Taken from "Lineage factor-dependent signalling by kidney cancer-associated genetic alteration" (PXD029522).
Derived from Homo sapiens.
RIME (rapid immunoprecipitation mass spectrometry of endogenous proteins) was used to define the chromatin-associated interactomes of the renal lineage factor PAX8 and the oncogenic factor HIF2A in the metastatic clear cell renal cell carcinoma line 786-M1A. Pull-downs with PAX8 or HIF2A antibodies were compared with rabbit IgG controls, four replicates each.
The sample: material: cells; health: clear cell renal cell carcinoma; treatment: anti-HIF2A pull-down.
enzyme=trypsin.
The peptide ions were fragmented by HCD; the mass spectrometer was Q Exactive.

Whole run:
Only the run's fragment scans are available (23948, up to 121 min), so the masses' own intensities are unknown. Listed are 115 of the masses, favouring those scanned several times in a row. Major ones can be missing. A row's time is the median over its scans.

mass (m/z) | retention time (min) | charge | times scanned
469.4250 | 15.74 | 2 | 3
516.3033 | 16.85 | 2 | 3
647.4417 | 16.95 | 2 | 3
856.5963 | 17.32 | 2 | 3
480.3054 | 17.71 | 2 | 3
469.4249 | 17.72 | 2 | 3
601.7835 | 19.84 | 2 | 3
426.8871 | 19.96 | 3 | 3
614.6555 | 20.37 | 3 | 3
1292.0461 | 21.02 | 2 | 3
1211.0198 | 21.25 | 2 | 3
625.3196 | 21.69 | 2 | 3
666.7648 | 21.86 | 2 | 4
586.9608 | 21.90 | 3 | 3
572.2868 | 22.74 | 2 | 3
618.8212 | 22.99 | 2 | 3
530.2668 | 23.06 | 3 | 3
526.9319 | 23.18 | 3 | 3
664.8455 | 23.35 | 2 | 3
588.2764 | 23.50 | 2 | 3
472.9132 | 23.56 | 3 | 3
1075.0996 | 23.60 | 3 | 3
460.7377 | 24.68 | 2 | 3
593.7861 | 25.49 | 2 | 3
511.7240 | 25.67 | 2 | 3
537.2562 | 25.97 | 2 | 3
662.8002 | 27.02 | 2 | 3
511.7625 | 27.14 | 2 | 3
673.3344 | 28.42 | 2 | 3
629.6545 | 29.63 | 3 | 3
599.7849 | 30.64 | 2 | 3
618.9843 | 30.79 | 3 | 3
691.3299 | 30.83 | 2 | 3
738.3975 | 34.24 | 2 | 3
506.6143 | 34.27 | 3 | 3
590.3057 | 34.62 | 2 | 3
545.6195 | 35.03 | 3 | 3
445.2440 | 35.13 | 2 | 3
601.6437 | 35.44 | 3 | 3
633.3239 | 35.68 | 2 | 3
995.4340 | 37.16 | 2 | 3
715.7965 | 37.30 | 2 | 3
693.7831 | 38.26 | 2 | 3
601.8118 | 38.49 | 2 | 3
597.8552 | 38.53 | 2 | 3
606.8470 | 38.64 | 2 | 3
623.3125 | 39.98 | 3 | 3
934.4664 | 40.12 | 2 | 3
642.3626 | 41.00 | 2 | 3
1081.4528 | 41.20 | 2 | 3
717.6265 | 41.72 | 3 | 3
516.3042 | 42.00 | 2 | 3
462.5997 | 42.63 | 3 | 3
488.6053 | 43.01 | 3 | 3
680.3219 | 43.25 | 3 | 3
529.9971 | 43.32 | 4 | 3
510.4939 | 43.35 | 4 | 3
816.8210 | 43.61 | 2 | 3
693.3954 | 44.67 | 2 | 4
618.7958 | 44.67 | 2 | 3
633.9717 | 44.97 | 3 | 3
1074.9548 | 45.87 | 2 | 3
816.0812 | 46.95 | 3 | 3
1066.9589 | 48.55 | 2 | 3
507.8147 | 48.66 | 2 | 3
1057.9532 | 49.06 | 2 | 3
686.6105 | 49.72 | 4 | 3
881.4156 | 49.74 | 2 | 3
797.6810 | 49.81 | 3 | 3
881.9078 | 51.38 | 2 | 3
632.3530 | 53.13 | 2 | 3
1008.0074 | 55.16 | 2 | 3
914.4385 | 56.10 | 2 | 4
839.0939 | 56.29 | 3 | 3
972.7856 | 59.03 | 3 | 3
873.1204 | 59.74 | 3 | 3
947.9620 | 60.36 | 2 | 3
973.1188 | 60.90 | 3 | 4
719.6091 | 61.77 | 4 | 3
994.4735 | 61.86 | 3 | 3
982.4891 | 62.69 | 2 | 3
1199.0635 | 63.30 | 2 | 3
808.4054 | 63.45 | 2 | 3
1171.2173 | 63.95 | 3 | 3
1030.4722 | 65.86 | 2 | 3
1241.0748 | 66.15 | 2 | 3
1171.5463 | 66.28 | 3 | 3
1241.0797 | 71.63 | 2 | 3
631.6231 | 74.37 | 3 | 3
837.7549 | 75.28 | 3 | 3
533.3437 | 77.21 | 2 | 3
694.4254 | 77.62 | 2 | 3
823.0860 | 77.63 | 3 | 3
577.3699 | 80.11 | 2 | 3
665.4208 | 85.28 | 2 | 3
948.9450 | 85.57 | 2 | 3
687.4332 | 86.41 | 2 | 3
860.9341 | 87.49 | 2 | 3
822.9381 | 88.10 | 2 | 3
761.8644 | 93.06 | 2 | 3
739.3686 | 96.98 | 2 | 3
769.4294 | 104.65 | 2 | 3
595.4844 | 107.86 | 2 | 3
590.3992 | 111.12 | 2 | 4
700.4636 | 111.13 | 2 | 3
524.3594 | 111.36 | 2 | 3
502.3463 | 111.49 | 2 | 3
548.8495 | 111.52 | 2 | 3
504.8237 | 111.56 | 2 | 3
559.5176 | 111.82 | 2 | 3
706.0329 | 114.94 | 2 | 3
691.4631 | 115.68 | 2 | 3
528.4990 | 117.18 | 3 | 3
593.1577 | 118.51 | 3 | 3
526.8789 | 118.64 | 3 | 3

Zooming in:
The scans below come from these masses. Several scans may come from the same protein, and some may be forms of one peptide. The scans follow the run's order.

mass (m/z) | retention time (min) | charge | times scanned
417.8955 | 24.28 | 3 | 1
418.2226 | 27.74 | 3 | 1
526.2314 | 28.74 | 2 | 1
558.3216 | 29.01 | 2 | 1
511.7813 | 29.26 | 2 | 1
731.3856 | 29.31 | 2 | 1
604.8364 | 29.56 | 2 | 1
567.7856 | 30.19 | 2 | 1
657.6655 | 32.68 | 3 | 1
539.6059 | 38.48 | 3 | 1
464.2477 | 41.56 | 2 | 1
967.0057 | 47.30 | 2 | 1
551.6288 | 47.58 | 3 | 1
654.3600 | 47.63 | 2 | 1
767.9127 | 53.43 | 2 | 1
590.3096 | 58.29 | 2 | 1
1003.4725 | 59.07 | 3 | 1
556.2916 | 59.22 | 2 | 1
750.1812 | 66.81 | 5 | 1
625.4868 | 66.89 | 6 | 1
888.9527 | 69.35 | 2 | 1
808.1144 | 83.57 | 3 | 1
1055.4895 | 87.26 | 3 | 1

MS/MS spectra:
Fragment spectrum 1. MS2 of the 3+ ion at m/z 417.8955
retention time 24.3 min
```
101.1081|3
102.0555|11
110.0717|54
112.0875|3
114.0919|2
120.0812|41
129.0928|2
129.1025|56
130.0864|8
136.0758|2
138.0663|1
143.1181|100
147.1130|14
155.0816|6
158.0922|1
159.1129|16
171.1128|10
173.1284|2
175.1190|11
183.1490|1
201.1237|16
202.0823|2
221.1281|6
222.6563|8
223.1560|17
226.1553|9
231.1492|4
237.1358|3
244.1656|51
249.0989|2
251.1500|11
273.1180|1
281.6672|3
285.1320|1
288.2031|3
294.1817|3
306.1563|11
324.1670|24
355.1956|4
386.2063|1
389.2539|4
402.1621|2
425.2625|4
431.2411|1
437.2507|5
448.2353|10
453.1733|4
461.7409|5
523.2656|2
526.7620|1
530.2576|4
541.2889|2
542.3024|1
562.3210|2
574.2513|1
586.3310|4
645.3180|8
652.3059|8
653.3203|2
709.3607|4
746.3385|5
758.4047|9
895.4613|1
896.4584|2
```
Peak identities:
m/z 101.1081: immonium K
m/z 102.0555: immonium E
m/z 110.0717: immonium H
m/z 129.1025: y1-H2O
m/z 130.0864: y1-NH3
m/z 143.1181: a2
m/z 147.1130: y1
m/z 171.1128: b2
m/z 173.1284: IS-CO internal
m/z 201.1237: IS internal
m/z 202.0823: SN internal
m/z 223.1560: HI-CO internal
m/z 226.1553: y2-H2O
m/z 237.1358: VH internal
m/z 244.1656: y2
m/z 251.1500: HI internal
m/z 273.1180: SNA internal
m/z 306.1563: SVH-H2O internal
m/z 324.1670: SVH internal
m/z 355.1956: y3-H2O
m/z 386.2063: ISNA internal
m/z 402.1621: SNAE internal
m/z 437.2507: ISVH internal
m/z 448.2353: y8(2+)
m/z 541.2889: y10(2+)
m/z 645.3180: y6
m/z 758.4047: y7
m/z 895.4613: y8
Call: GISVHISNAEPK
Certainty: 0.99
Protein: TAR DNA-binding protein 43 (TARDBP, Q13148)

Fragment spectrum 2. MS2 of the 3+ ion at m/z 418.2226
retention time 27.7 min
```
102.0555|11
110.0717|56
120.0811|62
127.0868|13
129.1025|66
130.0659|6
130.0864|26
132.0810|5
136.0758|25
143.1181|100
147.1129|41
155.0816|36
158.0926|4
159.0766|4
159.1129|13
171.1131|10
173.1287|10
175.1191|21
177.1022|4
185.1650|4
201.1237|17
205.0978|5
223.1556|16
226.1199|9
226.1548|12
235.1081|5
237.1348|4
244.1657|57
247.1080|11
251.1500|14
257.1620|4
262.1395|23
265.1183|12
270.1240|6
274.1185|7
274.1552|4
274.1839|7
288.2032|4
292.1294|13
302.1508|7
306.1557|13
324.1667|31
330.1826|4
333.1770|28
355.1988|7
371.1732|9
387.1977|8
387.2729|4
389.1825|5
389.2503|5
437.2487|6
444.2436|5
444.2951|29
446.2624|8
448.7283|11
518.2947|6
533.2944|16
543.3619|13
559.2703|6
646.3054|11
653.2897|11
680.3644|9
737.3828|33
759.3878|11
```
Relative to scan 1, the neutral mass is about 0.98 Da heavier. Recurring here: scan 1's b2, y1 and y2. Shifted by that mass, divided by the ion's charge: scan 1's y6 to 646.3054, y7 to 759.3878, y8(2+) to 448.7283.
Peak identities:
m/z 102.0555: immonium E
m/z 110.0717: immonium H
m/z 129.1025: y1-H2O
m/z 130.0864: y1-NH3
m/z 143.1181: a2
m/z 147.1129: y1
m/z 171.1131: b2
m/z 226.1548: y2-H2O
m/z 244.1657: y2
m/z 306.1557: SVH-H2O internal
m/z 324.1667: SVH internal
m/z 355.1988: y3-H2O
m/z 437.2487: ISVH internal
m/z 444.2436: y4
m/z 448.7283: y8(2+)
m/z 559.2703: y5
m/z 646.3054: y6
m/z 759.3878: y7
Call: GISVHISN[+0.9840]AEPK
Certainty: 0.99
Protein: TAR DNA-binding protein 43 (TARDBP, Q13148)

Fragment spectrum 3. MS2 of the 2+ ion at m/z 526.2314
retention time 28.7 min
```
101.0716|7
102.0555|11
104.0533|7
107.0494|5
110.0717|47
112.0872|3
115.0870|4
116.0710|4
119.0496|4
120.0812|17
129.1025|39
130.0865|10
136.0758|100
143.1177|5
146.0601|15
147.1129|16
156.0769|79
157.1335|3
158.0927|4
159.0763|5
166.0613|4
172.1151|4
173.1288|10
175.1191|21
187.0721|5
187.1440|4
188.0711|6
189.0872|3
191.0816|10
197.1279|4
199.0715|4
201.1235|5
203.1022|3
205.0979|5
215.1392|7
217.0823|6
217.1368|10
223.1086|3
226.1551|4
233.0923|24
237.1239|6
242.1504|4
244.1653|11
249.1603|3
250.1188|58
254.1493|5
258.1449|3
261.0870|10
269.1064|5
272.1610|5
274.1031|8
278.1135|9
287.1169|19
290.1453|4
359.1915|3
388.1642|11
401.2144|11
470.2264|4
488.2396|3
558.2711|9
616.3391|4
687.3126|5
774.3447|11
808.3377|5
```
Peak identities:
m/z 102.0555: immonium E
m/z 104.0533: immonium M
m/z 110.0717: immonium H
m/z 136.0758: immonium Y
m/z 156.0769: y1
m/z 159.0763: EG-CO internal
m/z 187.0721: EG internal
m/z 187.1440: LT-CO internal
m/z 189.0872: SE-CO internal
m/z 197.1279: LT-H2O internal
m/z 199.0715: SE-H2O internal
m/z 215.1392: LT internal
m/z 217.0823: SE internal
m/z 250.1188: a2
m/z 254.1493: GLT-H2O internal
m/z 261.0870: b2-NH3
m/z 269.1064: y2-H2O
m/z 272.1610: GLT internal
m/z 274.1031: SEG internal
m/z 278.1135: b2
m/z 287.1169: y2
m/z 388.1642: y3
m/z 558.2711: y5
m/z 687.3126: y6
m/z 774.3447: y7
Call: NYSEGLTMH
Certainty: 0.99
Protein: Protein transport protein Sec31A (SEC31A, O94979)

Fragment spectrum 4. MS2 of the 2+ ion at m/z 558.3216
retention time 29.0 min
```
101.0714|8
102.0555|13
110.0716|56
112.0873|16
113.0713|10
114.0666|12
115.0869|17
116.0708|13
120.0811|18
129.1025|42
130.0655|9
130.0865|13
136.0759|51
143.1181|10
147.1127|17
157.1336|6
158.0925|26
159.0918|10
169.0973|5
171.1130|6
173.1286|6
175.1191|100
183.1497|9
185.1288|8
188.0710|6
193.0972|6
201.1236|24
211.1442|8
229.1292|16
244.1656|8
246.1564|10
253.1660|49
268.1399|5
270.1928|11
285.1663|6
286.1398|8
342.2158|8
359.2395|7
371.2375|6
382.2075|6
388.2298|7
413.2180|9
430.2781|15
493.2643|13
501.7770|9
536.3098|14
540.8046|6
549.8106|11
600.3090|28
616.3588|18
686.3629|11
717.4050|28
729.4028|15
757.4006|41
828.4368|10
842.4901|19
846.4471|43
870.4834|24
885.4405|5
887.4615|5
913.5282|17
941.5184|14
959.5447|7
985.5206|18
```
Peak identities:
m/z 102.0555: immonium E
m/z 112.0873: immonium R-NH3
m/z 157.1336: AL-CO internal
m/z 158.0925: y1-NH3
m/z 159.0918: immonium W
m/z 175.1191: y1
m/z 185.1288: AL internal
m/z 229.1292: y2-NH3
m/z 246.1564: y2
m/z 253.1660: b2-NH3
m/z 270.1928: b2
m/z 342.2158: y3-NH3
m/z 359.2395: y3
m/z 371.2375: a3
m/z 382.2075: b3-NH3
m/z 430.2781: y4
m/z 493.2643: y8-NH3(2+)
m/z 501.7770: y8(2+)
m/z 549.8106: prec-NH3(2+)
m/z 616.3588: y5
m/z 686.3629: b5
m/z 717.4050: y6
m/z 729.4028: a6
m/z 757.4006: b6
m/z 828.4368: y7-H2O
m/z 842.4901: a7
m/z 846.4471: y7
m/z 870.4834: b7
m/z 913.5282: a8
m/z 941.5184: b8
m/z 985.5206: y8-NH3
Call: LRETWALAR
Certainty: 0.99
Protein: Ankyrin repeat and SAM domain-containing protein 3 (ANKS3, Q6ZW76)

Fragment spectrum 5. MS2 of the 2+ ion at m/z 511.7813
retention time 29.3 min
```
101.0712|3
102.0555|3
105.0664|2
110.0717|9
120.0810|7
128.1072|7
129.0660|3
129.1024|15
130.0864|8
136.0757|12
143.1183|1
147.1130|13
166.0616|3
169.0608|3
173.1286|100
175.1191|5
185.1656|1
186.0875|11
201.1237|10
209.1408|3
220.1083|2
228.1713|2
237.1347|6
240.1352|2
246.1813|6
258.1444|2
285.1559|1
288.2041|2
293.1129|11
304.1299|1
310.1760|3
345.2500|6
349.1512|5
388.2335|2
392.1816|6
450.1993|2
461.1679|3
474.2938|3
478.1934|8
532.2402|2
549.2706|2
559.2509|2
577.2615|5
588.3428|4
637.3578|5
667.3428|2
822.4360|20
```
Peak identities:
m/z 101.0712: immonium Q
m/z 102.0555: immonium E
m/z 129.1024: y1-H2O
m/z 130.0864: y1-NH3
m/z 136.0757: immonium Y
m/z 147.1130: y1
m/z 173.1286: a2
m/z 186.0875: GQ internal
m/z 201.1237: b2
m/z 228.1713: y2-H2O
m/z 240.1352: b3-H2O
m/z 246.1813: y2
m/z 258.1444: b3
m/z 293.1129: YE internal
m/z 310.1760: y5-H2O(2+)
m/z 345.2500: y3
m/z 349.1512: GQY internal
m/z 392.1816: YEV internal
m/z 474.2938: y4
m/z 478.1934: GQYE internal
m/z 532.2402: b5-NH3
m/z 549.2706: b5
m/z 637.3578: y5
m/z 822.4360: y7
Call: SIGQYEVVK
Certainty: 0.99
Protein: Ankyrin repeat and SAM domain-containing protein 3 (ANKS3, Q6ZW76)

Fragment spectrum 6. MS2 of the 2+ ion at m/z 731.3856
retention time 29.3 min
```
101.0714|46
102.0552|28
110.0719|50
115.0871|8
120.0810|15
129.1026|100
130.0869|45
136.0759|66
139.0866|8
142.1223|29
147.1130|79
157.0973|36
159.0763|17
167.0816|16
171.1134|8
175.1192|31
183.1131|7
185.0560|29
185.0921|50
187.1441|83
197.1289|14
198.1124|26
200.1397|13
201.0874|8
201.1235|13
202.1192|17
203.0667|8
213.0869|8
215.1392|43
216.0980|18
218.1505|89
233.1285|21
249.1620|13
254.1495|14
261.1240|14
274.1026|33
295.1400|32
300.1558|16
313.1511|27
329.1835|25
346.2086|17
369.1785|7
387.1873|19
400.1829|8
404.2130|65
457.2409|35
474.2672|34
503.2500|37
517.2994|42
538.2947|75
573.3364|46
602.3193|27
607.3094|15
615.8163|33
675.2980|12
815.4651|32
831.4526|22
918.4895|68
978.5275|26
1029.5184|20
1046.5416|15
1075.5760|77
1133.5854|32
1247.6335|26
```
Peak identities:
m/z 101.0714: immonium Q
m/z 129.1026: y1-H2O
m/z 130.0869: y1-NH3
m/z 136.0759: immonium Y
m/z 147.1130: y1
m/z 159.0763: TG internal
m/z 185.0921: DP-CO internal
m/z 187.1441: a2
m/z 197.1289: b2-H2O
m/z 200.1397: y2-H2O
m/z 201.1235: y2-NH3
m/z 213.0869: DP internal
m/z 215.1392: b2
m/z 218.1505: y2
m/z 233.1285: PY-CO internal
m/z 254.1495: b3-H2O
m/z 261.1240: PY internal
m/z 274.1026: TGD internal
m/z 329.1835: y3-NH3
m/z 346.2086: y3
m/z 369.1785: b4-H2O
m/z 387.1873: b4
m/z 457.2409: y4-NH3
m/z 474.2672: y4
m/z 503.2500: PYK[+114.0317] internal
m/z 538.2947: y8(2+)
m/z 573.3364: y5
m/z 602.3193: PYK[+114.0317]V internal
m/z 815.4651: y6
m/z 978.5275: y7
m/z 1075.5760: y8
m/z 1247.6335: y10
Call: ITGDPYK[+114.0317]VQQAK
Certainty: 0.90
Protein: Far upstream element-binding protein 1 (FUBP1, Q96AE4)

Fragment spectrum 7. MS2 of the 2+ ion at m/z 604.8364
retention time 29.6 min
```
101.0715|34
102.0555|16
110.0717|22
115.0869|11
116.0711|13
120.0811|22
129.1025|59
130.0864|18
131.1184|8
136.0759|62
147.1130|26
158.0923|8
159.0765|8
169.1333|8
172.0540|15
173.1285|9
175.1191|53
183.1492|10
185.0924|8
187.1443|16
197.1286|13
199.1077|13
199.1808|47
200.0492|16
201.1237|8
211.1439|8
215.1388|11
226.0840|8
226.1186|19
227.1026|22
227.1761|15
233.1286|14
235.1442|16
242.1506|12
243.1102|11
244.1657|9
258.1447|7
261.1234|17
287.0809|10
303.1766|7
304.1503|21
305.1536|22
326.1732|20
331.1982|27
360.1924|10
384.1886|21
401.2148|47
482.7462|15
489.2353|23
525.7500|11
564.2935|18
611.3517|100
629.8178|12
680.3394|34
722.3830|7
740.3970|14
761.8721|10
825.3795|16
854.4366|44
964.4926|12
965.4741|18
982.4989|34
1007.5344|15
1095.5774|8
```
Peak identities:
m/z 101.0715: immonium Q
m/z 102.0555: immonium E
m/z 158.0923: y1-NH3
m/z 175.1191: y1
m/z 199.1808: a2
m/z 227.1761: b2
m/z 384.1886: y3-NH3
m/z 401.2148: y3
m/z 482.7462: y8-H2O(2+)
m/z 611.3517: y5
m/z 722.3830: y6-H2O
m/z 740.3970: y6
m/z 854.4366: y7
m/z 964.4926: y8-H2O
m/z 965.4741: y8-NH3
m/z 982.4989: y8
m/z 1095.5774: y9
Call: ILQNEPLPER
Certainty: 0.99
Protein: Double-stranded RNA-binding protein Staufen homolog 1 (STAU1, O95793)

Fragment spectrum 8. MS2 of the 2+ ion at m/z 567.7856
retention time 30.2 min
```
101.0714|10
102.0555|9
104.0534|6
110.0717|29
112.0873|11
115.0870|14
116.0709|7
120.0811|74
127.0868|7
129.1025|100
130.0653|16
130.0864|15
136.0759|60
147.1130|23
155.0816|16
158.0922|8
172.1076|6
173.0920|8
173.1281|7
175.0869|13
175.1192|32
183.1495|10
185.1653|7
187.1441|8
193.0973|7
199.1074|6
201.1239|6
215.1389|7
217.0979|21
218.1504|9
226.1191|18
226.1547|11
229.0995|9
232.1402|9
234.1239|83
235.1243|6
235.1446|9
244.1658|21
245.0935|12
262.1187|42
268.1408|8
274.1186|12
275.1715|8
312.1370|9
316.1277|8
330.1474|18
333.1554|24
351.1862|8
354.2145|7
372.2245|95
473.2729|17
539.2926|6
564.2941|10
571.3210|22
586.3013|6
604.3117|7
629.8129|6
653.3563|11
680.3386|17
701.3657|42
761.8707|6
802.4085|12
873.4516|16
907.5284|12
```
Peak identities:
m/z 104.0534: immonium M
m/z 120.0811: immonium F
m/z 127.0868: PG-CO internal
m/z 129.1025: y1-H2O
m/z 130.0864: y1-NH3
m/z 147.1130: y1
m/z 155.0816: PG internal
m/z 173.0920: AT internal
m/z 199.1074: TP internal
m/z 201.1239: y2-NH3
m/z 218.1504: y2
m/z 226.1191: PGA internal
m/z 229.0995: PM internal
m/z 234.1239: a2
m/z 245.0935: b2-NH3
m/z 262.1187: b2
m/z 275.1715: y3
m/z 312.1370: TPM-H2O internal
m/z 316.1277: b3-NH3
m/z 330.1474: TPM internal
m/z 333.1554: b3
m/z 351.1862: y7(2+)
m/z 354.2145: y4-H2O
m/z 372.2245: y4
m/z 473.2729: y5
m/z 586.3013: y6-H2O
m/z 604.3117: y6
m/z 701.3657: y7
m/z 802.4085: y8
m/z 873.4516: y9
Call: NFATPMTPGAK
Certainty: 0.99
Protein: Protein transport protein Sec31A (SEC31A, O94979)

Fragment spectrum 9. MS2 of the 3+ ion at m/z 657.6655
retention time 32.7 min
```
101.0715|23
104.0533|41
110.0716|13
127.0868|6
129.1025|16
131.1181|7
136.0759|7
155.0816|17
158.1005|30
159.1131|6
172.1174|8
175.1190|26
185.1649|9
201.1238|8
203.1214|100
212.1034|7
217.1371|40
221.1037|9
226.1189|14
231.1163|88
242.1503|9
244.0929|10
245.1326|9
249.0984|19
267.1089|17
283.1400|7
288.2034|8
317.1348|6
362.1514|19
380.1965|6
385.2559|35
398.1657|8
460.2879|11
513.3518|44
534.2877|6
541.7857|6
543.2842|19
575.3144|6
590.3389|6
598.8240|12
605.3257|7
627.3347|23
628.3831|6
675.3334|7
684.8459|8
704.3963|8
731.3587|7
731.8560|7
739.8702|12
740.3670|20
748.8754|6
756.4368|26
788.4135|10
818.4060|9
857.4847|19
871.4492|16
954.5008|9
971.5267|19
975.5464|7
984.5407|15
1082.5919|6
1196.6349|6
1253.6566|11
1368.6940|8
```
Peak identities:
m/z 101.0715: immonium Q
m/z 104.0533: immonium M
m/z 127.0868: GP-CO internal
m/z 155.0816: GP internal
m/z 175.1190: y1
m/z 203.1214: a2
m/z 217.1371: MI-CO internal
m/z 226.1189: PQ internal
m/z 231.1163: b2
m/z 242.1503: IQ internal
m/z 244.0929: QD internal
m/z 245.1326: MI internal
m/z 283.1400: GPQ internal
m/z 288.2034: y2
m/z 385.2559: y3
m/z 398.1657: QDGP internal
m/z 513.3518: y4
m/z 541.7857: y10-NH3(2+)
m/z 598.8240: y11(2+)
m/z 627.3347: y12(2+)
m/z 628.3831: y5
m/z 684.8459: y13(2+)
m/z 739.8702: y14-H2O(2+)
m/z 740.3670: y14-NH3(2+)
m/z 748.8754: y14(2+)
m/z 756.4368: y7
m/z 857.4847: y8
m/z 954.5008: y9-NH3
m/z 971.5267: y9
m/z 1196.6349: y11
m/z 1253.6566: y12
m/z 1368.6940: y13
Call: MVMIQDGPQNTGADKPLR
Certainty: 0.99
Protein: Far upstream element-binding protein 1 (FUBP1, Q96AE4)

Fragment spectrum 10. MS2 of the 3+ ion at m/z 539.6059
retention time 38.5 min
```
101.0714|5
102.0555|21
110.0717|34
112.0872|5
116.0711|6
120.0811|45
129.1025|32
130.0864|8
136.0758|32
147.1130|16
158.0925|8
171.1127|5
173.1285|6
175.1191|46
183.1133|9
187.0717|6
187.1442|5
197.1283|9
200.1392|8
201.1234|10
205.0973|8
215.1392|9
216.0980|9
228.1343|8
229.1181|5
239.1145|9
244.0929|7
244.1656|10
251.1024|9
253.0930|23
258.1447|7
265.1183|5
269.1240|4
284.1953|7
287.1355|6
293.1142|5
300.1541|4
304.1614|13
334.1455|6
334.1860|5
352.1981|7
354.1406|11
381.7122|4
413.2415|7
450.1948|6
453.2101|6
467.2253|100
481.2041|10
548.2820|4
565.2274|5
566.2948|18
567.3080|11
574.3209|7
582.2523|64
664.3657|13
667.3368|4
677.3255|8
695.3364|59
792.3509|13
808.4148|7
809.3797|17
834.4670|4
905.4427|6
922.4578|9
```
Peak identities:
m/z 102.0555: immonium E
m/z 110.0717: immonium H
m/z 112.0872: immonium R-NH3
m/z 136.0758: immonium Y
m/z 158.0925: y1-NH3
m/z 175.1191: y1
m/z 187.1442: a2
m/z 197.1283: b2-H2O
m/z 200.1392: LN-CO internal
m/z 201.1234: VE-CO internal
m/z 215.1392: b2
m/z 228.1343: LN internal
m/z 229.1181: VE internal
m/z 239.1145: TH internal
m/z 253.0930: HD internal
m/z 265.1183: YE-CO internal
m/z 287.1355: y2-NH3
m/z 293.1142: YE internal
m/z 304.1614: y2
m/z 334.1860: b3-H2O
m/z 352.1981: b3
m/z 354.1406: THD internal
m/z 450.1948: y3-NH3
m/z 453.2101: THDV internal
m/z 467.2253: b4
m/z 481.2041: HDVE internal
m/z 548.2820: b5-H2O
m/z 565.2274: y4-NH3
m/z 566.2948: b5
m/z 582.2523: y4
m/z 667.3368: a6
m/z 677.3255: b6-H2O
m/z 695.3364: b6
m/z 792.3509: y6-NH3
m/z 808.4148: b7
m/z 809.3797: y6
m/z 905.4427: b8-NH3
m/z 922.4578: b8
Call: LTHDVELNLDYER
Certainty: 0.99
Protein: Transferrin receptor protein 1 (TFRC, P02786)

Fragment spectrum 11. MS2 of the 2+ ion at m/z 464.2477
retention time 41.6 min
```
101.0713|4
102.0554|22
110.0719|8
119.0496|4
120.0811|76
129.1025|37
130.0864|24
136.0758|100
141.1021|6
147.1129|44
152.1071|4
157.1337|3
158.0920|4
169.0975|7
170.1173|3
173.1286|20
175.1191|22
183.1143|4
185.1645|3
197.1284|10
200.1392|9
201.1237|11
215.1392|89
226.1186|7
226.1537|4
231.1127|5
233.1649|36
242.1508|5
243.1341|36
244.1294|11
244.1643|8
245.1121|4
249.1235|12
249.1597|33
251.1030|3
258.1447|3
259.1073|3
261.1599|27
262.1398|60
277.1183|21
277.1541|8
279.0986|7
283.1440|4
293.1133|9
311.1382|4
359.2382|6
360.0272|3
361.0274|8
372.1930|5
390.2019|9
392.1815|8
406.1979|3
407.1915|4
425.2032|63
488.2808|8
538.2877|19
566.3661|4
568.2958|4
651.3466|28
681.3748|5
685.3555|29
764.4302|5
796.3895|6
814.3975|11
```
Peak identities:
m/z 102.0554: immonium E
m/z 120.0811: immonium F
m/z 129.1025: y1-H2O
m/z 130.0864: y1-NH3
m/z 136.0758: immonium Y
m/z 147.1129: y1
m/z 215.1392: a2
m/z 233.1649: FL-CO internal
m/z 243.1341: b2
m/z 244.1294: y2-H2O
m/z 245.1121: y2-NH3
m/z 249.1235: EF-CO internal
m/z 249.1597: LY-CO internal
m/z 251.1030: YD-CO internal
m/z 259.1073: EF-H2O internal
m/z 261.1599: FL internal
m/z 262.1398: y2
m/z 277.1183: EF internal
m/z 277.1541: LY internal
m/z 279.0986: YD internal
m/z 372.1930: b3-H2O
m/z 390.2019: b3
m/z 392.1815: LYD internal
m/z 407.1915: y3-H2O
m/z 425.2032: y3
m/z 538.2877: y4
m/z 685.3555: y5
m/z 796.3895: y6-H2O
m/z 814.3975: y6
Call: LEFLYDK
Certainty: 0.99
Protein: Protein transport protein Sec31A (SEC31A, O94979)

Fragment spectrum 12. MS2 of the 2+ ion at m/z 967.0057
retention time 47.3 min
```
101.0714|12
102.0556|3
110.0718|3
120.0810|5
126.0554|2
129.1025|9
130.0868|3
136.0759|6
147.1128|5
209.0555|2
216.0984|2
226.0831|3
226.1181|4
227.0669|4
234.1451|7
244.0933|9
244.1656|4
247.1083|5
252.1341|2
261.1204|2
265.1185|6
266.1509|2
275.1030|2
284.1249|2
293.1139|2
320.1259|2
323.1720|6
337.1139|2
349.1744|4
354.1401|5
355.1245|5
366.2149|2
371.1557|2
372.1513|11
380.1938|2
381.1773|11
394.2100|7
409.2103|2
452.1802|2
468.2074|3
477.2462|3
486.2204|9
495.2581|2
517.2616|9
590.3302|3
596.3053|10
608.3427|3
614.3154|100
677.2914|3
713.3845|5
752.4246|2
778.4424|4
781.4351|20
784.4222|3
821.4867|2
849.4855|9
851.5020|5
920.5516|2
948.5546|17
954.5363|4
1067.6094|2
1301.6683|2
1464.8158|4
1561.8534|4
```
Peak identities:
m/z 101.0714: a1
m/z 129.1025: y1-H2O
m/z 130.0868: y1-NH3
m/z 147.1128: y1
m/z 216.0984: a2
m/z 226.0831: b2-H2O
m/z 226.1181: QP internal
m/z 227.0669: b2-NH3
m/z 234.1451: y2
m/z 244.0933: b2
m/z 252.1341: PPG internal
m/z 266.1509: PPA internal
m/z 284.1249: PAD internal
m/z 323.1720: QPP internal
m/z 349.1744: y3
m/z 354.1401: b3-H2O
m/z 355.1245: b3-NH3
m/z 371.1557: PADS internal
m/z 372.1513: b3
m/z 380.1938: QPPG internal
m/z 381.1773: PPAD internal
m/z 394.2100: PPGAA internal
m/z 452.1802: b4-NH3
m/z 468.2074: PPADS internal
m/z 495.2581: PPGAAT internal
m/z 517.2616: y5
m/z 596.3053: y6-H2O
m/z 614.3154: y6
m/z 677.2914: b7-NH3
m/z 713.3845: y7
m/z 781.4351: y17(2+)
m/z 784.4222: y8
m/z 954.5363: y10
m/z 1067.6094: y11
m/z 1464.8158: y16
m/z 1561.8534: y17
Call: QDQPPGAATLGLAVPPADSK
Certainty: 0.99
Protein: Ankyrin repeat and SAM domain-containing protein 3 (ANKS3, Q6ZW76)

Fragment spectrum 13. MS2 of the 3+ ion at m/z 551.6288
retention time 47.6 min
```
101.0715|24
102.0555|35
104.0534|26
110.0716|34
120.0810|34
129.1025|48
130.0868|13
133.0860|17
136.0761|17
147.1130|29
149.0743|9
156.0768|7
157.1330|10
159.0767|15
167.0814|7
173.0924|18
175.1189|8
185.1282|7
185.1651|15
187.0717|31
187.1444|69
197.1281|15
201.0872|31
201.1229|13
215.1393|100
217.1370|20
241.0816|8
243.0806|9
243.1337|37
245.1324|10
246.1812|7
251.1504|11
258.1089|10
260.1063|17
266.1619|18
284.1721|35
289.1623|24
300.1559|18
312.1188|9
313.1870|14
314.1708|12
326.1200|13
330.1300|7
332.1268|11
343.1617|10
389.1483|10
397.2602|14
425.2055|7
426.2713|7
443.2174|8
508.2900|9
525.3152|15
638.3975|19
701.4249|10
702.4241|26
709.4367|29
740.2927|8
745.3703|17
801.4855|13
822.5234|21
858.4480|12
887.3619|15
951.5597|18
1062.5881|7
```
Peak identities:
m/z 101.0715: immonium Q
m/z 102.0555: immonium E
m/z 104.0534: immonium M
m/z 110.0716: immonium H
m/z 129.1025: y1-H2O
m/z 130.0868: y1-NH3
m/z 147.1130: y1
m/z 215.1393: a2
m/z 243.1337: b2
m/z 266.1619: y2-H2O
m/z 284.1721: y2
m/z 312.1188: EAE-H2O internal
m/z 313.1870: AIQ internal
m/z 314.1708: b3
m/z 330.1300: EAE internal
m/z 332.1268: AEM internal
m/z 389.1483: EMQ internal
m/z 397.2602: y3
m/z 425.2055: b4-H2O
m/z 426.2713: LAIQ internal
m/z 443.2174: b4
m/z 508.2900: y4-NH3
m/z 525.3152: y4
m/z 638.3975: y5
m/z 709.4367: y6
m/z 745.3703: b13-NH3(2+)
m/z 822.5234: y7
m/z 951.5597: y8
m/z 1062.5881: y9-NH3
Call: LEAEMQELAIQLHK
Certainty: 0.99
Protein: Ankyrin repeat and SAM domain-containing protein 3 (ANKS3, Q6ZW76)

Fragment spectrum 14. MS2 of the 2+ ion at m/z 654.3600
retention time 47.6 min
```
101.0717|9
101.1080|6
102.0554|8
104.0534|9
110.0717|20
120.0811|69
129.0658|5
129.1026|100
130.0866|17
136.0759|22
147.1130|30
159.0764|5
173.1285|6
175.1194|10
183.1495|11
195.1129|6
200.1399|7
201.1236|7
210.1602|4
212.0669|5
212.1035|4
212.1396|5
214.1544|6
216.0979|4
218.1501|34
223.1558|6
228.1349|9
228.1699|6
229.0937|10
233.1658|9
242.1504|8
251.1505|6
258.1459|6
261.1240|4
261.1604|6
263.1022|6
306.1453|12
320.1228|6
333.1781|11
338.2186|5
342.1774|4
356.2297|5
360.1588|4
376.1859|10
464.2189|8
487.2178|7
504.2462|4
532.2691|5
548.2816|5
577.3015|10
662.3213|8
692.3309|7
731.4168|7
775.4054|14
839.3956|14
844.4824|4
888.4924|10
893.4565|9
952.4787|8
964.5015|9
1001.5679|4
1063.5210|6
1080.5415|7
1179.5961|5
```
Peak identities:
m/z 101.0717: immonium Q
m/z 101.1080: a1
m/z 104.0534: immonium M
m/z 120.0811: immonium F
m/z 129.1026: y1-H2O
m/z 130.0866: y1-NH3
m/z 147.1130: y1
m/z 200.1399: y2-H2O
m/z 201.1236: y2-NH3
m/z 210.1602: b2-H2O
m/z 214.1544: QI-CO internal
m/z 218.1501: y2
m/z 228.1349: VQ internal
m/z 228.1699: b2
m/z 233.1658: IF-CO internal
m/z 242.1504: QI internal
m/z 261.1604: IF internal
m/z 263.1022: FD internal
m/z 333.1781: y3
m/z 338.2186: b3-H2O
m/z 356.2297: b3
m/z 360.1588: DLM internal
m/z 376.1859: IFD internal
m/z 464.2189: y4
m/z 504.2462: QIFD internal
m/z 532.2691: y9-NH3(2+)
m/z 577.3015: y5
m/z 692.3309: y6
m/z 731.4168: b6
m/z 839.3956: y7
m/z 844.4824: b7
m/z 952.4787: y8
m/z 1063.5210: y9-NH3
m/z 1080.5415: y9
m/z 1179.5961: y10
Call: KVQIFDLMDAK
Certainty: 0.99
Protein: Serine/threonine-protein kinase Nek7 (NEK7, Q8TDX7)

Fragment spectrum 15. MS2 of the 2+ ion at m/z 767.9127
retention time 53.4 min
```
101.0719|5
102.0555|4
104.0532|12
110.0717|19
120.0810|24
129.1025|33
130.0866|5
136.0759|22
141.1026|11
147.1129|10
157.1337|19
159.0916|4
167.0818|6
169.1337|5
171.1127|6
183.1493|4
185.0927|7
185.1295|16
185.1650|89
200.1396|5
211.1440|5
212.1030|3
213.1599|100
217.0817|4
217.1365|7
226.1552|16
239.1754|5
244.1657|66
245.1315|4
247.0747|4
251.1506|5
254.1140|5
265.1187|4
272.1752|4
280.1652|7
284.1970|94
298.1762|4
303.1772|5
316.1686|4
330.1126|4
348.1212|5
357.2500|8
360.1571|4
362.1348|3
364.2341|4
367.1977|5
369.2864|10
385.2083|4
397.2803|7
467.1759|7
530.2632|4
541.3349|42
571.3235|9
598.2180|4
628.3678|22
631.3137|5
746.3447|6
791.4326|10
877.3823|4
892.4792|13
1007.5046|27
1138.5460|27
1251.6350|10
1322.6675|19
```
Peak identities:
m/z 104.0532: immonium M
m/z 129.1025: y1-H2O
m/z 130.0866: y1-NH3
m/z 136.0759: immonium Y
m/z 147.1129: y1
m/z 157.1337: AL-CO internal
m/z 167.0818: SP-H2O internal
m/z 171.1127: VA internal
m/z 183.1493: LP-CO internal
m/z 185.0927: SP internal
m/z 185.1295: AL internal
m/z 185.1650: a2
m/z 211.1440: LP internal
m/z 213.1599: b2
m/z 217.0817: DT internal
m/z 217.1365: LM-CO internal
m/z 226.1552: y2-H2O
m/z 244.1657: y2
m/z 245.1315: LM internal
m/z 247.0747: MD internal
m/z 265.1187: TY internal
m/z 280.1652: PSL-H2O internal
m/z 284.1970: b3
m/z 298.1762: PSL internal
m/z 316.1686: ALM internal
m/z 330.1126: MDT-H2O internal
m/z 348.1212: MDT internal
m/z 357.2500: y3
m/z 360.1571: LMD internal
m/z 369.2864: a4
m/z 385.2083: SPSL internal
m/z 397.2803: b4
m/z 467.1759: DTYS internal
m/z 541.3349: y5
m/z 628.3678: y6
m/z 791.4326: y7
m/z 892.4792: y8
m/z 1007.5046: y9
m/z 1138.5460: y10
m/z 1251.6350: y11
m/z 1322.6675: y12
Call: IVALMDTYSPSLPK
Certainty: 0.99
Protein: Ankyrin repeat and SAM domain-containing protein 3 (ANKS3, Q6ZW76)

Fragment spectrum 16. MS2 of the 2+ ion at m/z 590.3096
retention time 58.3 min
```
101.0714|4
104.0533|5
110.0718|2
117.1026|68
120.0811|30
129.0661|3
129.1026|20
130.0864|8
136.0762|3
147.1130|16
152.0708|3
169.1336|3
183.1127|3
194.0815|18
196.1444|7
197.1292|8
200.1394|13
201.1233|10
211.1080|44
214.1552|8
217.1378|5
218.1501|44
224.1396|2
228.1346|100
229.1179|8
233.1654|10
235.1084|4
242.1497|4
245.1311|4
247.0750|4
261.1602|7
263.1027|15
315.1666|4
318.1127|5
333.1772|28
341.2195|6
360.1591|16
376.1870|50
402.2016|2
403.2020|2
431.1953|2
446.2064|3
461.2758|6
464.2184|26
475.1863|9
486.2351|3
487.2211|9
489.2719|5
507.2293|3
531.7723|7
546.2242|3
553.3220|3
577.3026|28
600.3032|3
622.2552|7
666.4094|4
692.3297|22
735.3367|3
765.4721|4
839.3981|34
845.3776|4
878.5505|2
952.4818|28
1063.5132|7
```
Relative to scan 14, the neutral mass is about 128.10 Da lighter. Shared peaks include scan 14's y1, y2, y3, y4, y5, y6, y7 and y8. Shifted by that mass: that scan's b3 to 228.1346 (b2 here).
Peak identities:
m/z 101.0714: immonium Q
m/z 104.0533: immonium M
m/z 120.0811: immonium F
m/z 129.1026: y1-H2O
m/z 130.0864: y1-NH3
m/z 147.1130: y1
m/z 200.1394: a2
m/z 201.1233: y2-NH3
m/z 211.1080: b2-NH3
m/z 214.1552: QI-CO internal
m/z 217.1378: LM-CO internal
m/z 218.1501: y2
m/z 228.1346: b2
m/z 229.1179: DL internal
m/z 233.1654: IF-CO internal
m/z 235.1084: FD-CO internal
m/z 242.1497: QI internal
m/z 245.1311: LM internal
m/z 247.0750: MD internal
m/z 261.1602: IF internal
m/z 263.1027: FD internal
m/z 315.1666: y3-H2O
m/z 318.1127: MDA internal
m/z 333.1772: y3
m/z 341.2195: b3
m/z 360.1591: DLM internal
m/z 376.1870: IFD internal
m/z 431.1953: LMDA internal
m/z 446.2064: y4-H2O
m/z 464.2184: y4
m/z 475.1863: DLMD internal
m/z 489.2719: IFDL internal
m/z 507.2293: FDLM internal
m/z 531.7723: y9-H2O(2+)
m/z 577.3026: y5
m/z 692.3297: y6
m/z 839.3981: y7
m/z 952.4818: y8
m/z 1063.5132: y9-NH3
Call: VQIFDLMDAK
Certainty: 0.99
Protein: Serine/threonine-protein kinase Nek7 (NEK7, Q8TDX7)

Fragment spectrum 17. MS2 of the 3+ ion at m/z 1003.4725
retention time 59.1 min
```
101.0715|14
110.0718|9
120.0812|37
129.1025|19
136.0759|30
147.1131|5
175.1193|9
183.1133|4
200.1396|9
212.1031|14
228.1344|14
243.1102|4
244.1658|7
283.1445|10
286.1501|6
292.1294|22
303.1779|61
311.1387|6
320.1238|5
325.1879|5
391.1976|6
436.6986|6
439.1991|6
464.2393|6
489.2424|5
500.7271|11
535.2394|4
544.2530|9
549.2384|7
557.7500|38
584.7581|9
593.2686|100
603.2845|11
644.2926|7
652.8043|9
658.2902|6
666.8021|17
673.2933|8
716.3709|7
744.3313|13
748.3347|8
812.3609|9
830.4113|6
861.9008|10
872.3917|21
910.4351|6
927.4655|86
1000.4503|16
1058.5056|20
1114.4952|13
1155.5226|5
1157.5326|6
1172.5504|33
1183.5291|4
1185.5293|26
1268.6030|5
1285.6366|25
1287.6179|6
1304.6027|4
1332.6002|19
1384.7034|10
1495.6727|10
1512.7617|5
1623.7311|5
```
Peak identities:
m/z 101.0715: immonium Q
m/z 175.1193: y1
m/z 243.1102: b3
m/z 500.7271: b10(2+)
m/z 549.2384: b12-NH3(2+)
m/z 557.7500: b12(2+)
m/z 1000.4503: b10
m/z 1114.4952: b12
Call: GQGSERANEAGGQVGPEAPRPPETSPEM[+15.9949]R with an M+1 precursor
Certainty: 0.30
Protein: EH domain-binding protein 1-like protein 1 (EHBP1L1, Q8N3D4), if the peptide is right

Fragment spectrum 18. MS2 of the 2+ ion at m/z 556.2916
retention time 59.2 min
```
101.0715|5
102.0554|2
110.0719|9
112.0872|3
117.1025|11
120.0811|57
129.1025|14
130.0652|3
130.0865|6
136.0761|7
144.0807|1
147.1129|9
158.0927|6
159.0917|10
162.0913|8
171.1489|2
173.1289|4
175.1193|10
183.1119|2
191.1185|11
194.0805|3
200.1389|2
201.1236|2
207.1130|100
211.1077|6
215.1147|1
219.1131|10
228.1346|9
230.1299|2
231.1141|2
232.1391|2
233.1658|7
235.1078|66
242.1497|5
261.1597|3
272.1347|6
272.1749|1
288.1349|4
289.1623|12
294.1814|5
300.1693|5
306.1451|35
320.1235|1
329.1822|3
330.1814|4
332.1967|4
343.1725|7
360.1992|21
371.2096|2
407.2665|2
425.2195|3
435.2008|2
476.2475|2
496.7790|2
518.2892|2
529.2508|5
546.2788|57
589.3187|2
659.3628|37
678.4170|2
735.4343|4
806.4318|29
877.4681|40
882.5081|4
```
Peak identities:
m/z 112.0872: immonium R-NH3
m/z 120.0811: immonium F
m/z 158.0927: y1-NH3
m/z 159.0917: immonium W
m/z 175.1193: y1
m/z 191.1185: FA-CO internal
m/z 207.1130: a2
m/z 215.1147: y2-NH3
m/z 219.1131: FA internal
m/z 232.1391: y2
m/z 233.1658: FL-CO internal
m/z 235.1078: b2
m/z 261.1597: FL internal
m/z 272.1347: y3-NH3
m/z 272.1749: LW-CO internal
m/z 288.1349: b3-H2O
m/z 289.1623: y3
m/z 300.1693: LW internal
m/z 306.1451: b3
m/z 330.1814: y6(2+)
m/z 332.1967: AFL internal
m/z 343.1725: y4-NH3
m/z 360.1992: y4
m/z 371.2096: LWA internal
m/z 435.2008: b4-H2O
m/z 529.2508: y5-NH3
m/z 546.2788: y5
m/z 659.3628: y6
m/z 806.4318: y7
m/z 877.4681: y8
Call: SFAFLWAGGR
Certainty: 0.99
Protein: Heterogeneous nuclear ribonucleoprotein U (HNRNPU, Q00839)

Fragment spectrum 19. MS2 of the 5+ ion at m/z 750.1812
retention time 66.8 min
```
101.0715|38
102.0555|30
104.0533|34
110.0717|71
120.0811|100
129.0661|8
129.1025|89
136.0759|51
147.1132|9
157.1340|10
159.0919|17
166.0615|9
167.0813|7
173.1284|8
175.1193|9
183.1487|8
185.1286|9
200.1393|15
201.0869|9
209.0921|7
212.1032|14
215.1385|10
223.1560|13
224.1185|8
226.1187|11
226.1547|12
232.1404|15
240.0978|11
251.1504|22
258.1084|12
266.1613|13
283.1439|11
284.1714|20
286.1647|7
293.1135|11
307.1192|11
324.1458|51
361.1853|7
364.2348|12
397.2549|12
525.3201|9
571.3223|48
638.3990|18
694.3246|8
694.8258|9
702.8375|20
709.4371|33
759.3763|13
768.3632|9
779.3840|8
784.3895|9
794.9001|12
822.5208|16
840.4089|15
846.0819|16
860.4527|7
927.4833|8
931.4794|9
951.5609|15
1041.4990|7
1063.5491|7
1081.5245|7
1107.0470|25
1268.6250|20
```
Peak identities:
m/z 101.0715: immonium Q
m/z 102.0555: immonium E
m/z 104.0533: immonium M
m/z 110.0717: immonium H
m/z 129.1025: y1-H2O
m/z 136.0759: immonium Y
m/z 147.1132: y1
m/z 159.0919: immonium W
m/z 266.1613: y2-H2O
m/z 284.1714: y2
m/z 324.1458: b2
m/z 397.2549: y3
m/z 525.3201: y4
m/z 638.3990: y5
m/z 694.3246: b13-NH3(2+)
m/z 694.8258: b13-NH3(2+) 13C
m/z 702.8375: b13(2+)
m/z 709.4371: y6
m/z 759.3763: b14(2+)
m/z 779.3840: b21(3+)
m/z 794.9001: b15(2+)
m/z 822.5208: y7
m/z 846.0819: b23(3+)
m/z 951.5609: y8
m/z 1268.6250: b23(2+)
Call: WHSSARPPGDALELAYADRLEAEMQELAIQLHK with an M+1 precursor
Certainty: 0.80
Alternative assignments: WHSSARPPGDALELAYADRLEAEMQ[+0.9840]ELAIQLHK, 0.10
Protein: Ankyrin repeat and SAM domain-containing protein 3 (ANKS3, Q6ZW76)

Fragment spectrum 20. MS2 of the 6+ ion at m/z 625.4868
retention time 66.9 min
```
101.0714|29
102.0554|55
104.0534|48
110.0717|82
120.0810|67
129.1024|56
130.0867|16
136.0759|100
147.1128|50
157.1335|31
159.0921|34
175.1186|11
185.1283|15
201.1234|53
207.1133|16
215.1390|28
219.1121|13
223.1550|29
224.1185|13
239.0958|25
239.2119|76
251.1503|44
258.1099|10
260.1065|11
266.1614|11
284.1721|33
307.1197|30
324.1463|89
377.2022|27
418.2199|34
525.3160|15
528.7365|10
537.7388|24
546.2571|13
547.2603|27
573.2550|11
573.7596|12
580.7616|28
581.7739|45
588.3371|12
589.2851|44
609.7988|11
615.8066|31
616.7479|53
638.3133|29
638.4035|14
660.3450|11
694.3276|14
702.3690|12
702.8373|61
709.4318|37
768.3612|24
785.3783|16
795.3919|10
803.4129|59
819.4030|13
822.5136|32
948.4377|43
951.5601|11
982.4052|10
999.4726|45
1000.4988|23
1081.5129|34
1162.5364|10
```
Peak identities:
m/z 101.0714: immonium Q
m/z 102.0554: immonium E
m/z 104.0534: immonium M
m/z 110.0717: immonium H
m/z 129.1024: y1-H2O
m/z 130.0867: y1-NH3
m/z 136.0759: immonium Y
m/z 147.1128: y1
m/z 159.0921: immonium W
m/z 266.1614: y2-H2O
m/z 284.1721: y2
m/z 324.1463: b2
m/z 525.3160: y4
m/z 537.7388: b10-NH3(2+)
m/z 546.2571: b10(2+)
m/z 573.2550: b11-NH3(2+)
m/z 573.7596: b11-NH3(2+) 13C
m/z 581.7739: b11(2+)
m/z 638.3133: b12(2+)
m/z 638.4035: y5
m/z 694.3276: b13-NH3(2+)
m/z 702.8373: b13(2+)
m/z 709.4318: y6
m/z 822.5136: y7
m/z 951.5601: y8
m/z 1162.5364: b11
Call: WHSSARPPGDALELAYADRLEAEMQELAIQLHK with an M+2 precursor
Certainty: 0.85
Protein: Ankyrin repeat and SAM domain-containing protein 3 (ANKS3, Q6ZW76)

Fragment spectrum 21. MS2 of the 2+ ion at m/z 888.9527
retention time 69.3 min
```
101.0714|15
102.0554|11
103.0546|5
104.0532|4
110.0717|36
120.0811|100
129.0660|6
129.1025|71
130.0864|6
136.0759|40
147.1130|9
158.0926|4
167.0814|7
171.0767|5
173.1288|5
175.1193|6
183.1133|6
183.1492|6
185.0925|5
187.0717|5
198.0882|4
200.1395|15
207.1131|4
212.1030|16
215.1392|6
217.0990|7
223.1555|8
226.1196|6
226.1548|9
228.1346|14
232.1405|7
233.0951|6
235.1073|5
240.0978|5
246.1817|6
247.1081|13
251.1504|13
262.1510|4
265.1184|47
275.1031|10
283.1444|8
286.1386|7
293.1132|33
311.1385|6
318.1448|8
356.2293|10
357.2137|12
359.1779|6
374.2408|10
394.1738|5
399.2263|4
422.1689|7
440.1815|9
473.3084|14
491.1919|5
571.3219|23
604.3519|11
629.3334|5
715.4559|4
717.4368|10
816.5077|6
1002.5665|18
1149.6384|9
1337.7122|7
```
Peak identities:
m/z 101.0714: immonium Q
m/z 102.0554: a1
m/z 104.0532: immonium M
m/z 120.0811: immonium F
m/z 129.1025: y1-H2O
m/z 130.0864: y1-NH3
m/z 136.0759: immonium Y
m/z 147.1130: y1
m/z 187.0717: GE internal
m/z 200.1395: VQ-CO internal
m/z 207.1131: FS-CO internal
m/z 217.0990: FS-H2O internal
m/z 228.1346: VQ internal
m/z 235.1073: FS internal
m/z 246.1817: y2
m/z 265.1184: a2
m/z 275.1031: b2-H2O
m/z 283.1444: YF-CO internal
m/z 286.1386: GEV internal
m/z 293.1132: b2
m/z 311.1385: YF internal
m/z 356.2293: y3-H2O
m/z 357.2137: y3-NH3
m/z 359.1779: MVQ internal
m/z 374.2408: y3
m/z 399.2263: GEVL internal
m/z 422.1689: b3-H2O
m/z 440.1815: b3
m/z 473.3084: y4
m/z 604.3519: y5
m/z 717.4368: y6
m/z 816.5077: y7
m/z 1002.5665: y9
m/z 1149.6384: y10
m/z 1337.7122: y12
Call: EYFSTFGEVLMVQVK
Certainty: 0.99
Protein: TAR DNA-binding protein 43 (TARDBP, Q13148)

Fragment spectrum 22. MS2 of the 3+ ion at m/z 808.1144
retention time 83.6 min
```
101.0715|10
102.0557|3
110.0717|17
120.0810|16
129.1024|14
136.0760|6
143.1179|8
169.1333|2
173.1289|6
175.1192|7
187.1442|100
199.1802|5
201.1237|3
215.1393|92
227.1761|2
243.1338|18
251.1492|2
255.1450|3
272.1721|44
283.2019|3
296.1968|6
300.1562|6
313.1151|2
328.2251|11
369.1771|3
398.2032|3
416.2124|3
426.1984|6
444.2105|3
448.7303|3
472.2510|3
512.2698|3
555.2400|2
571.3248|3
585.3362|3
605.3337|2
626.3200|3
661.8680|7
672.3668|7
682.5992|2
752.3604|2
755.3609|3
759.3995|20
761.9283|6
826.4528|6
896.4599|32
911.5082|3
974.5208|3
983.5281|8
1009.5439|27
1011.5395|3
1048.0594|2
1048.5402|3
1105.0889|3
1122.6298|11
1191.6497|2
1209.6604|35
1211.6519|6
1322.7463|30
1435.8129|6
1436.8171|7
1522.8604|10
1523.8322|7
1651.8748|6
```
Peak identities:
m/z 102.0557: immonium E
m/z 110.0717: immonium H
m/z 173.1289: SI-CO internal
m/z 175.1192: y1
m/z 187.1442: a2
m/z 199.1802: LL-CO internal
m/z 201.1237: SI internal
m/z 215.1393: b2
m/z 227.1761: LL internal
m/z 243.1338: LE internal
m/z 251.1492: IH internal
m/z 255.1450: y2-NH3
m/z 272.1721: y2
m/z 300.1562: LEG internal
m/z 328.2251: b3
m/z 448.7303: y8(2+)
m/z 472.2510: y4
m/z 585.3362: y5
m/z 605.3337: y11(2+)
m/z 661.8680: y12(2+)
m/z 672.3668: y6
m/z 759.3995: y7
m/z 761.9283: y14(2+)
m/z 826.4528: y15(2+)
m/z 896.4599: y8
m/z 911.5082: y17(2+)
m/z 974.5208: y19-H2O(2+)
m/z 983.5281: y19(2+)
m/z 1009.5439: y9
m/z 1048.0594: y20(2+)
m/z 1122.6298: y10
m/z 1191.6497: y11-H2O
m/z 1209.6604: y11
m/z 1322.7463: y12
m/z 1435.8129: y13
m/z 1436.8171: y13 13C
m/z 1522.8604: y14
Call: TLLEGSGLESIISIIHSSLAEPR
Certainty: 0.99
Protein: Fatty acid synthase (FASN, P49327)

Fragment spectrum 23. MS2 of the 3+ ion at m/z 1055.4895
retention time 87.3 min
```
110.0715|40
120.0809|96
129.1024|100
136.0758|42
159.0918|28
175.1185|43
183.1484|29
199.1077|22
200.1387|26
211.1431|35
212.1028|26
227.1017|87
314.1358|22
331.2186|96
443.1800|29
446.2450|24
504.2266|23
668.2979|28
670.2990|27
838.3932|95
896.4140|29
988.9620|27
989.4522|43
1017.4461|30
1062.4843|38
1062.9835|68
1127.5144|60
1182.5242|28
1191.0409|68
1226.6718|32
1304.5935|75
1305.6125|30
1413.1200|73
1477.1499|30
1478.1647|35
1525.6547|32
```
Peak identities:
m/z 120.0809: immonium F
m/z 159.0918: immonium W
m/z 175.1185: y1
m/z 183.1484: a2
m/z 199.1077: PE-CO internal
m/z 211.1431: b2
m/z 227.1017: PE internal
m/z 314.1358: PES internal
m/z 331.2186: y2
m/z 446.2450: y3
m/z 504.2266: y8(2+)
m/z 668.2979: y12(2+)
m/z 670.2990: b6
m/z 838.3932: y15(2+)
m/z 988.9620: y17(2+)
m/z 989.4522: y8-H2O
m/z 1062.4843: y18(2+)
m/z 1062.9835: y18(2+) 13C
m/z 1182.5242: y20-NH3(2+)
m/z 1191.0409: y20(2+)
m/z 1304.5935: y22(2+)
m/z 1477.1499: y25(2+)
Call: LPESENLQEFWDNLIGGVDMVTDDDRR with an M+1 precursor
Certainty: 0.60
Alternative assignments: LPESENLQEFWDN[+0.9840]LIGGVDMVTDDDRR, 0.20
Protein: Fatty acid synthase (FASN, P49327), if the peptide is right

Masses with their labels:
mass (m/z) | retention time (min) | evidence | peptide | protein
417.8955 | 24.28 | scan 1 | GISVHISNAEPK | TARDBP
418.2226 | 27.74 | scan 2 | GISVHISN[+0.9840]AEPK | TARDBP
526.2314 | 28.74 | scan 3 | NYSEGLTMH | SEC31A
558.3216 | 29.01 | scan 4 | LRETWALAR | ANKS3
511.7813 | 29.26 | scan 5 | SIGQYEVVK | ANKS3
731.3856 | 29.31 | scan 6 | ITGDPYK[+114.0317]VQQAK | FUBP1
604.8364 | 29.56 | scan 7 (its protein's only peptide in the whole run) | ILQNEPLPER | STAU1 (rests on one peptide)
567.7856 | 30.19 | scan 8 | NFATPMTPGAK | SEC31A
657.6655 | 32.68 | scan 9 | MVMIQDGPQNTGADKPLR | FUBP1
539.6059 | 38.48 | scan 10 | LTHDVELNLDYER | TFRC
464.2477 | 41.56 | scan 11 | LEFLYDK | SEC31A
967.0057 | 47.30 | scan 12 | QDQPPGAATLGLAVPPADSK | ANKS3
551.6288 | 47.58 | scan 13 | LEAEMQELAIQLHK | ANKS3
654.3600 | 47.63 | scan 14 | KVQIFDLMDAK | NEK7
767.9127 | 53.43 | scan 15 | IVALMDTYSPSLPK | ANKS3
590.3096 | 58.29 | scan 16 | VQIFDLMDAK | NEK7
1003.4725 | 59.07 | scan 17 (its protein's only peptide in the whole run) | GQGSERANEAGGQVGPEAPRPPETSPEM[+15.9949]R with an M+1 precursor (only a guess) | EHBP1L1, if the peptide is right (rests on one peptide)
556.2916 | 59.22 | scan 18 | SFAFLWAGGR | HNRNPU
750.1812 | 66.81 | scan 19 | WHSSARPPGDALELAYADRLEAEMQELAIQLHK with an M+1 precursor (uncertain) | ANKS3
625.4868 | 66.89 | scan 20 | WHSSARPPGDALELAYADRLEAEMQELAIQLHK with an M+2 precursor | ANKS3
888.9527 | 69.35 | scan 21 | EYFSTFGEVLMVQVK | TARDBP
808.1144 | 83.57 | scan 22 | TLLEGSGLESIISIIHSSLAEPR | FASN
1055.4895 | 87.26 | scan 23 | LPESENLQEFWDNLIGGVDMVTDDDRR with an M+1 precursor (uncertain) | FASN, if the peptide is right

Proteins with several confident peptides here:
- Scans 1, 2 and 21: 2 peptides of TAR DNA-binding protein 43 (TARDBP, Q13148). These scans cover residues 122-136 and 252-263 of its 414 residues.
- Scans 3, 8 and 11: 3 peptides of Protein transport protein Sec31A (SEC31A, O94979). These scans cover residues 154-164, 1150-1156 and 1181-1189 of its 1220 residues.
- Scans 4, 5, 12, 13, 15, 19 and 20: 6 peptides of Ankyrin repeat and SAM domain-containing protein 3 (ANKS3, Q6ZW76). These scans cover residues 44-52, 217-230, 485-517, 557-565 and 587-606 of its 656 residues.
- Scans 6 and 9: 2 peptides of Far upstream element-binding protein 1 (FUBP1, Q96AE4). These scans cover residues 219-248 of its 644 residues.
- Scans 14 and 16: 2 peptides of Serine/threonine-protein kinase Nek7 (NEK7, Q8TDX7). These scans cover residues 64-74 of its 302 residues.